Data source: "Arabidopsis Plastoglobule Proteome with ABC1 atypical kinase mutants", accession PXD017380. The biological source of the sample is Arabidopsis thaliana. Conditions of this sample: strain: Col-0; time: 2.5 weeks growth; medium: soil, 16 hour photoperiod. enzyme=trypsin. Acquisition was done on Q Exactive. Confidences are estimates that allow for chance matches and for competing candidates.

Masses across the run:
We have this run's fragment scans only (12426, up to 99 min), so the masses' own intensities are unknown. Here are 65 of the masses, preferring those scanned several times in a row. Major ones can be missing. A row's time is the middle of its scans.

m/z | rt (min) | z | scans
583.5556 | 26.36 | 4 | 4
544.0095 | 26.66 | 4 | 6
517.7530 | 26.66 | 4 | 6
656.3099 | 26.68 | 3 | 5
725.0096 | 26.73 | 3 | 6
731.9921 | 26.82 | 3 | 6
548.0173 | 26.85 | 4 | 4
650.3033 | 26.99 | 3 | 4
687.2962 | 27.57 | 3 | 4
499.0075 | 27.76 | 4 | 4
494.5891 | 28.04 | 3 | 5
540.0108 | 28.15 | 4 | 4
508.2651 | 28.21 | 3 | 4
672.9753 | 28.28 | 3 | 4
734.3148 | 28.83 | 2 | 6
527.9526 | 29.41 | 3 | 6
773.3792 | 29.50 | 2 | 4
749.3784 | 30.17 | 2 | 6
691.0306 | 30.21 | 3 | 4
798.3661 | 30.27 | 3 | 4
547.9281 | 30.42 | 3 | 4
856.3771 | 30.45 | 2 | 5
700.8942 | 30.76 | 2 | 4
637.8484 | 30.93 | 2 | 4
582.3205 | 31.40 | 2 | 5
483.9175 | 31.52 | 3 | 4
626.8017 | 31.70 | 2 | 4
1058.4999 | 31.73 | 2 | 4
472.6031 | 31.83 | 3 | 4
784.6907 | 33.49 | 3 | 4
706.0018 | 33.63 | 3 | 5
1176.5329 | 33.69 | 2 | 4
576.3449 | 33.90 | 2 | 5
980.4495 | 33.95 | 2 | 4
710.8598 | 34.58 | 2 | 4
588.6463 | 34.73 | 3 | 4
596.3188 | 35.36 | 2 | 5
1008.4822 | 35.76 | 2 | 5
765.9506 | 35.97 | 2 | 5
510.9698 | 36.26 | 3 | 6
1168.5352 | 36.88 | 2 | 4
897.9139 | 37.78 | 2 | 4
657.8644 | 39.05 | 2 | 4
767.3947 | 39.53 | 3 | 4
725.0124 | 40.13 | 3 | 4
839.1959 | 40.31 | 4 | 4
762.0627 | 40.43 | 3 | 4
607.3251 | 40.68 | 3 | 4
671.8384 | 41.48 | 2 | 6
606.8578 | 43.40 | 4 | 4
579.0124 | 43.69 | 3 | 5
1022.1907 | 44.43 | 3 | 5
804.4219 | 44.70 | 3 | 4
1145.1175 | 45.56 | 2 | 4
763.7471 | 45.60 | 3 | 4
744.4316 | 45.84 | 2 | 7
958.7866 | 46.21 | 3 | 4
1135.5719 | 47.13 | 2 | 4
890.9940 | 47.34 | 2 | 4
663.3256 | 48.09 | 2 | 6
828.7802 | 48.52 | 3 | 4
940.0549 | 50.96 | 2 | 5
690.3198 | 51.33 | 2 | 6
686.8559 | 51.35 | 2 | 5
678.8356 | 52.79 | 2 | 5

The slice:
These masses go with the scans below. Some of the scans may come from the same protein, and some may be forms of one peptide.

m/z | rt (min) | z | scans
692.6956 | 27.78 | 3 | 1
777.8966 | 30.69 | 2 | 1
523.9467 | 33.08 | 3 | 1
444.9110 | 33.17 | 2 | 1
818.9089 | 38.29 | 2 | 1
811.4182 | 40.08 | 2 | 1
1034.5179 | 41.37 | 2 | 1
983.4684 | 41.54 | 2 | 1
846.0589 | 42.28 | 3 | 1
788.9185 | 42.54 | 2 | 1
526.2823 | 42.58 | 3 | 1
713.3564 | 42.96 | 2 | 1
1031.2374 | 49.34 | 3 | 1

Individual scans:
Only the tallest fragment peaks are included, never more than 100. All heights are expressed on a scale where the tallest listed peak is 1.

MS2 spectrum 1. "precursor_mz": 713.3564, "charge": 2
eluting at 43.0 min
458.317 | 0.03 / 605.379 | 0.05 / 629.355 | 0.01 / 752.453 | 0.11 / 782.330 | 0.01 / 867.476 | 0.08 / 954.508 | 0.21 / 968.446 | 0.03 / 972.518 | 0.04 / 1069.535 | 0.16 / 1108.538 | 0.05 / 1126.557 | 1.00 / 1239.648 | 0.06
Sequence: DAIGDSDFFLVAR 99%
Source protein: Carboxyvinyl-carboxyphosphonate phosphorylmutase, chloroplastic (At1g77060, O49290)
Peak assignments:
605.379 → y5
752.453 → y6
867.476 → y7
954.508 → y8
1069.535 → y9
1108.538 → y10-H2O
1126.557 → y10
1239.648 → y11

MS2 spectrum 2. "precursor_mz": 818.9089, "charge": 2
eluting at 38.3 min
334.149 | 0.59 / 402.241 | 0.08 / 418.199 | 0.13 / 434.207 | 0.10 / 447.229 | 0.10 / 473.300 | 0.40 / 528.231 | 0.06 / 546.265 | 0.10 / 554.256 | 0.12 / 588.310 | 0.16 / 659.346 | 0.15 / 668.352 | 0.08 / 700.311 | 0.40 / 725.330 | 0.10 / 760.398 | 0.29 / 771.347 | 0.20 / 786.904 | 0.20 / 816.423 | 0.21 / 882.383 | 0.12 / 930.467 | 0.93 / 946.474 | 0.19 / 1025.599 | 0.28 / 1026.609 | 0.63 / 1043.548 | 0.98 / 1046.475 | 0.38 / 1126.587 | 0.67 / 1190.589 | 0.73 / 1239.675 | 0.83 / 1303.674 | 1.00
Sequence: M[Oxidation]SVLM[Oxidation]INDIDAGLGR 99%
Source protein: Ribulose bisphosphate carboxylase/oxygenase activase, chloroplastic (At1g73110, A0A5S9WTY3)
Peak assignments:
334.149 → b3
447.229 → b4
588.310 → y6
786.904 → precursor-CH4SO(2+)
816.423 → y8
930.467 → y9
1043.548 → y10
1126.587 → y11-CH4SO
1190.589 → y11
1239.675 → y12-CH4SO
1303.674 → y12

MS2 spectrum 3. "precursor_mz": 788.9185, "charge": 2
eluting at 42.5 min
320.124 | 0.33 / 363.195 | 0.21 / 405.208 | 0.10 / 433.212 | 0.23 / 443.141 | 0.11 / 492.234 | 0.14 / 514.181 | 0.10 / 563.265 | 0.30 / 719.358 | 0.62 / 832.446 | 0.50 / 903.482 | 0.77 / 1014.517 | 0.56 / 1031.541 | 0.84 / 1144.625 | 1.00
Sequence: TSMLLQALGVAESEK 99%
Source protein: Rubisco accumulation factor 1.2, chloroplastic (RAF1.2, Q9SR19)
Peak assignments:
320.124 → b3
363.195 → y3
433.212 → b4
492.234 → y4
563.265 → y5
719.358 → y7
832.446 → y8
903.482 → y9
1014.517 → y10-NH3
1031.541 → y10
1144.625 → y11

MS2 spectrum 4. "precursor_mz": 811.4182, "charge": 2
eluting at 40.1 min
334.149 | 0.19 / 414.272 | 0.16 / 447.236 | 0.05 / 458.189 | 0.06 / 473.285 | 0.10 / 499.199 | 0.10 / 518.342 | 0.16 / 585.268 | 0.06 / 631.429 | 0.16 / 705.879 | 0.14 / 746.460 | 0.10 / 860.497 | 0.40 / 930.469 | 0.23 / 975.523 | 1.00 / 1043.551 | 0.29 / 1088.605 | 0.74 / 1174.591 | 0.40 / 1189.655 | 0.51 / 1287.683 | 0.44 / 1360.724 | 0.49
Sequence: M[Oxidation]SVLMINDIDAGLGR selected as M+1 75%
Source protein: Ribulose bisphosphate carboxylase/oxygenase activase, chloroplastic (At1g73110, A0A5S9WTY3), if the peptide is right
Peak assignments:
334.149 → b3
447.236 → b4
458.189 → int(NDID)
473.285 → y5
930.469 → y9
1043.551 → y10
1174.591 → y11
1287.683 → y12

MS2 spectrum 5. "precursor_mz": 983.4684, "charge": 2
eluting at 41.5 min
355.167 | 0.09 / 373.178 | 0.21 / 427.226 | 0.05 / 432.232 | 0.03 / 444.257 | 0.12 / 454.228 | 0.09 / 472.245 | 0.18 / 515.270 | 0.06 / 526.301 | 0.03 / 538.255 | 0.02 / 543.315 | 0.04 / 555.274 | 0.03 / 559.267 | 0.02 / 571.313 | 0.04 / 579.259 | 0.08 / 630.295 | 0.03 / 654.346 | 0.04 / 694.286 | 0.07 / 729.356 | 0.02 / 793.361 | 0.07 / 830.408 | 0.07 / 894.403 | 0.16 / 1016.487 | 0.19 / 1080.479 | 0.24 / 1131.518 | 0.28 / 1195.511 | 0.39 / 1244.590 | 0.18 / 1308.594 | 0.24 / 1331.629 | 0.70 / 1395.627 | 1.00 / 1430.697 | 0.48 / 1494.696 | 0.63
Sequence: TGVDVVSLDWTVDM[Oxidation]AEGR 99%
Source protein: Uroporphyrinogen decarboxylase 2, chloroplastic (HEME2, O22886)
Peak assignments:
373.178 → b4
454.228 → b5-H2O
472.245 → b5
543.315 → a6
571.313 → b6
579.259 → y5
694.286 → y6
729.356 → y7-CH4SO
793.361 → y7
830.408 → y8-CH4SO
894.403 → y8
1016.487 → y9-CH4SO
1080.479 → y9
1131.518 → y10-CH4SO
1195.511 → y10
1244.590 → y11-CH4SO
1308.594 → y11
1331.629 → y12-CH4SO
1395.627 → y12
1430.697 → y13-CH4SO
1494.696 → y13

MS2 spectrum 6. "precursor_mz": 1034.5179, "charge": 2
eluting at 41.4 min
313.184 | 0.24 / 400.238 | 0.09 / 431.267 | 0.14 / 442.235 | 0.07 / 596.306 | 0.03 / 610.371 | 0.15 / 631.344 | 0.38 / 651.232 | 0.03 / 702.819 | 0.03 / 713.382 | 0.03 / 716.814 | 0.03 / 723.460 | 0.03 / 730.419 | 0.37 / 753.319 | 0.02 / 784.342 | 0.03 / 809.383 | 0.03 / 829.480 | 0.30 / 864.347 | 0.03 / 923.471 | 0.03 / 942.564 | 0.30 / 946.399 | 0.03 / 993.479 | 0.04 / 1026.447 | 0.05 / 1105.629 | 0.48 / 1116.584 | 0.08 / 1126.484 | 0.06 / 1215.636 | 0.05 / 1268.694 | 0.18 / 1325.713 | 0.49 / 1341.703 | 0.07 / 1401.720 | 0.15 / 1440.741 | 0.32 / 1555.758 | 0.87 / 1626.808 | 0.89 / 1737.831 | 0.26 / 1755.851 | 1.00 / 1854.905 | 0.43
Sequence: NVVEADDGYYLVVAENGLK 99%
Source protein: Rubisco accumulation factor 1.2, chloroplastic (RAF1.2, Q9SR19)
Peak assignments:
313.184 → b3
431.267 → y4
442.235 → b4
631.344 → y6
713.382 → y7-NH3
730.419 → y7
829.480 → y8
942.564 → y9
1105.629 → y10
1126.484 → b10
1268.694 → y11
1325.713 → y12
1440.741 → y13
1555.758 → y14
1626.808 → y15
1737.831 → y16-H2O
1755.851 → y16
1854.905 → y17

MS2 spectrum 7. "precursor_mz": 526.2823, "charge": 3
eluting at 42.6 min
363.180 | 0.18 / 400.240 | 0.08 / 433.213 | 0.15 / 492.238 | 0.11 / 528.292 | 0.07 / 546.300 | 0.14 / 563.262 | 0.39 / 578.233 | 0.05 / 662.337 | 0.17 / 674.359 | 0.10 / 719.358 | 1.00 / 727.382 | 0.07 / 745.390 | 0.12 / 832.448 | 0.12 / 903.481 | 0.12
The same neutral mass as scan 3, in a different charge state and at about the same time. Shared peaks include scan 3's b4, y4, y5, y7, y8 and y9.
Sequence: TSMLLQALGVAESEK 99%
Source protein: Rubisco accumulation factor 1.2, chloroplastic (RAF1.2, Q9SR19)
Peak assignments:
363.180 → y3
433.213 → b4
492.238 → y4
528.292 → b5-H2O
546.300 → b5
563.262 → y5
662.337 → y6
674.359 → b6
719.358 → y7
727.382 → b7-H2O
745.390 → b7
832.448 → y8
903.481 → y9

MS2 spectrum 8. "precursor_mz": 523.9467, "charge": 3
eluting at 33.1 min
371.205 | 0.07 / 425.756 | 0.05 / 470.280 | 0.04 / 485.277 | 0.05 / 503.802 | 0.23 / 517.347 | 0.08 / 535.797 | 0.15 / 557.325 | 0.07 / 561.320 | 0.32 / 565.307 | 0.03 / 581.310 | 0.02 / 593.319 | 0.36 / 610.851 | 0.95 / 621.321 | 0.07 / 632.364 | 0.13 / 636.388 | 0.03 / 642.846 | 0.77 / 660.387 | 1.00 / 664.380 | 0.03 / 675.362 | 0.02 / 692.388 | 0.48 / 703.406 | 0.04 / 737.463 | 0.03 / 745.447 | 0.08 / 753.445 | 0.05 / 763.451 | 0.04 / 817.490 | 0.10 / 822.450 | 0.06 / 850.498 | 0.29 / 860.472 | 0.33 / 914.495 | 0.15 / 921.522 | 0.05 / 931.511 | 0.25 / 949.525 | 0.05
Sequence: GEVVDRPPVWLM[Oxidation]R 99%
Source protein: Uroporphyrinogen decarboxylase 2, chloroplastic (HEME2, O22886)
Peak assignments:
371.205 → int(VDR)
503.802 → y8-CH4SO(2+)
535.797 → y8(2+)
557.325 → y4-CH4SO
561.320 → y9-CH4SO(2+)
593.319 → y9(2+)
610.851 → y10-CH4SO(2+)
621.321 → y4
642.846 → y10(2+)
660.387 → y11-CH4SO(2+)
692.388 → y11(2+)
753.445 → y6-CH4SO
850.498 → y7-CH4SO
914.495 → y7
921.522 → a9
931.511 → b9-H2O
949.525 → b9

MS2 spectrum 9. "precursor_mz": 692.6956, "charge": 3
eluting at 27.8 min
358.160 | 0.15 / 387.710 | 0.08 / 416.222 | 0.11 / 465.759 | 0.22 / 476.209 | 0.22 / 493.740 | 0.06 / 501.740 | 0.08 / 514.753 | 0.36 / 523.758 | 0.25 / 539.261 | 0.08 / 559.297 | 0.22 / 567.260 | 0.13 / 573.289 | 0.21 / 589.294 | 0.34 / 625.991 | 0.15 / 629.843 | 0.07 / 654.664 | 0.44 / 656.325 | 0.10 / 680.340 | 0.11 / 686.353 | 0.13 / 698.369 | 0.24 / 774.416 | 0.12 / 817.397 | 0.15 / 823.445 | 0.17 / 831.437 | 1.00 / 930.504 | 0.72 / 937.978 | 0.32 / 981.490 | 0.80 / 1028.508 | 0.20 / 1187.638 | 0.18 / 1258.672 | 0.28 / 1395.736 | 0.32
Sequence: unassigned

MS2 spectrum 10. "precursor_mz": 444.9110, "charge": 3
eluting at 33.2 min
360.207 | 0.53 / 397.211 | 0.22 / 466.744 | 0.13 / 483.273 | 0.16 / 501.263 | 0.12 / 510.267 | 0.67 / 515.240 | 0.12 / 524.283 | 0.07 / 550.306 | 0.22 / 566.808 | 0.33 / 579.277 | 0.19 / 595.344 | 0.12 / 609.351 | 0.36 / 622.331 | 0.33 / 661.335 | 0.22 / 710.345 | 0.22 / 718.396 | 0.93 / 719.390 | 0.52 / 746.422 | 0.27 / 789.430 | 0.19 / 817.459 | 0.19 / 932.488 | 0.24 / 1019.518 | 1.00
Sequence: LSLSDAHVLSYK 99%
Source protein: Photosynthetic NDH subunit of subcomplex B 2, chloroplastic (PNSB2, Q94AQ8)
Peak assignments:
397.211 → y3
466.744 → y8(2+)
501.263 → y9-H2O(2+)
510.267 → y9(2+)
566.808 → y10(2+)
609.351 → y5
746.422 → y6
817.459 → y7
932.488 → y8
1019.518 → y9

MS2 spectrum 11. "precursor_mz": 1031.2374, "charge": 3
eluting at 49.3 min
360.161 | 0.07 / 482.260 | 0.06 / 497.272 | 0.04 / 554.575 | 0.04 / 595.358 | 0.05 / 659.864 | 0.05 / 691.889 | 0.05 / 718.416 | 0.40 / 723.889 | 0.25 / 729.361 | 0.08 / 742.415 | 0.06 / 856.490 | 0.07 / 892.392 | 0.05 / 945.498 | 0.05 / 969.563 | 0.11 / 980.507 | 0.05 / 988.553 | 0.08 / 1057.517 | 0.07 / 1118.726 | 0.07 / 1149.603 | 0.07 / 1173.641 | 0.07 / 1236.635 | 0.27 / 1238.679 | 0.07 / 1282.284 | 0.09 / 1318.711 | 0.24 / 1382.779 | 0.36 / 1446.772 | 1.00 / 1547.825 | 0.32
Sequence: VFKPDGVILFSDILTPLSGM[Oxidation]NIPFDIVK 90%
Source protein: Uroporphyrinogen decarboxylase 2, chloroplastic (HEME2, O22886)
Peak assignments:
482.260 → int(PDGVI)
659.864 → b12(2+)
691.889 → y13-CH4SO(2+)
718.416 → y6
723.889 → y13(2+)
856.490 → b8
1149.603 → y10
1236.635 → y11
1318.711 → b12
1382.779 → y13-CH4SO
1446.772 → y13
1547.825 → y14

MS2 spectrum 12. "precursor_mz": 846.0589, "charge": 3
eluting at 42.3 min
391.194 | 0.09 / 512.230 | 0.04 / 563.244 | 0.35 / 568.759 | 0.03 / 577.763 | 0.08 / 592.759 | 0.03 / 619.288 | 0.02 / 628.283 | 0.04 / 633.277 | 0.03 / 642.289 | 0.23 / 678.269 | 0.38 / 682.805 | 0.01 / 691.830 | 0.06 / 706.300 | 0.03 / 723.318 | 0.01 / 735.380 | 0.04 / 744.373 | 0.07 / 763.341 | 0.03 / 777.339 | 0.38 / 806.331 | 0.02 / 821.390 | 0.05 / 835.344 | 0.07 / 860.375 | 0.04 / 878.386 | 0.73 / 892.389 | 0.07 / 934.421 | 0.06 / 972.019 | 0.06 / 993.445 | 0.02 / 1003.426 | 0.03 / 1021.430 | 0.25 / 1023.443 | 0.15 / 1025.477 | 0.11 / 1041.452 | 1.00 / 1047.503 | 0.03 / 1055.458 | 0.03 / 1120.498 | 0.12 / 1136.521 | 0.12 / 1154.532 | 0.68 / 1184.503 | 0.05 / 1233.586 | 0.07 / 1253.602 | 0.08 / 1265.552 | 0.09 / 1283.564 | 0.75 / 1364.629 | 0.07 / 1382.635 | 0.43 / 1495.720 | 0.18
Sequence: VYWKDEGFEEVLYTVDGDESR 99%
Source protein: Photosynthetic NDH subunit of subcomplex B 2, chloroplastic (PNSB2, Q94AQ8)
Peak assignments:
391.194 → y3
512.230 → y9-H2O(2+)
563.244 → y5
568.759 → b9-H2O(2+)
577.763 → b9(2+)
633.277 → b10-H2O(2+)
642.289 → b10(2+)
678.269 → y6
682.805 → b11-H2O(2+)
691.830 → b11(2+)
777.339 → y7
821.390 → b6
860.375 → y8-H2O
878.386 → y8
1023.443 → y9-H2O
1025.477 → b8
1041.452 → y9
1136.521 → b9-H2O
1154.532 → b9
1253.602 → y11
1265.552 → b10-H2O
1283.564 → b10
1364.629 → b11-H2O
1382.635 → b11
1495.720 → b12

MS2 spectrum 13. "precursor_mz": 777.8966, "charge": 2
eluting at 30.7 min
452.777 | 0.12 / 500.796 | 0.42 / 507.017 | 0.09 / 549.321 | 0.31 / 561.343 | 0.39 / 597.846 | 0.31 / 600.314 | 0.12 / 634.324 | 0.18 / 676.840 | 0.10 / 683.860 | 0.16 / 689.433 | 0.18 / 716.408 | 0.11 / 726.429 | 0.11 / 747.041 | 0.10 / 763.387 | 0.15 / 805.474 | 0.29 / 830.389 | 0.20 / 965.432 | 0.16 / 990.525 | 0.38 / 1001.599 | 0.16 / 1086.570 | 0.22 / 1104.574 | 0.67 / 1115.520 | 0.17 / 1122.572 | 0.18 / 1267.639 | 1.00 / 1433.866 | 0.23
Sequence: STVYNGEDKPGFLK 90%
Source protein: Rhodanese-like domain-containing protein 4, chloroplastic (STR4, Q9M158)
Peak assignments:
561.343 → y5
634.324 → y11(2+)
683.860 → y12(2+)
689.433 → y6
990.525 → y9
1086.570 → y10-H2O
1104.574 → y10
1267.639 → y11

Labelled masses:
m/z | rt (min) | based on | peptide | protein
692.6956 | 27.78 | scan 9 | unassigned | -
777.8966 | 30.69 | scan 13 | STVYNGEDKPGFLK | STR4
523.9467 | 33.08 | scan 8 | GEVVDRPPVWLM[Oxidation]R | HEME2
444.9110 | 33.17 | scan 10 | LSLSDAHVLSYK | PNSB2
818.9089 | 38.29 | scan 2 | M[Oxidation]SVLM[Oxidation]INDIDAGLGR | Ribulose bisphosphate carboxylase/oxygenase activase, chloroplastic (A0A5S9WTY3)
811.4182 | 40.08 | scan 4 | M[Oxidation]SVLMINDIDAGLGR selected as M+1 (uncertain) | Ribulose bisphosphate carboxylase/oxygenase activase, chloroplastic (A0A5S9WTY3), if the peptide is right
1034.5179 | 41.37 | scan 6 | NVVEADDGYYLVVAENGLK | RAF1.2
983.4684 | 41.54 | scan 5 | TGVDVVSLDWTVDM[Oxidation]AEGR | HEME2
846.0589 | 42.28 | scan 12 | VYWKDEGFEEVLYTVDGDESR | PNSB2
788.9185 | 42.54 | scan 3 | TSMLLQALGVAESEK | RAF1.2
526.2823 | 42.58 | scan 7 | TSMLLQALGVAESEK | RAF1.2
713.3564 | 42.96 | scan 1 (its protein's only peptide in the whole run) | DAIGDSDFFLVAR | At1g77060 (rests on one peptide)
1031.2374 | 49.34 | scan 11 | VFKPDGVILFSDILTPLSGM[Oxidation]NIPFDIVK | HEME2

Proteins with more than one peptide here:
- Scans 3, 6 and 7: 2 peptides of Rubisco accumulation factor 1.2, chloroplastic (RAF1.2, Q9SR19). These scans cover residues 241-255 and 390-408 of its 449 residues.
- Scans 5, 8 and 11: 3 peptides of Uroporphyrinogen decarboxylase 2, chloroplastic (HEME2, O22886). These scans cover residues 62-74, 113-140 and 307-324 of its 394 residues.
- Scans 10 and 12: 2 peptides of Photosynthetic NDH subunit of subcomplex B 2, chloroplastic (PNSB2, Q94AQ8). These scans cover residues 65-76 and 79-99 of its 348 residues.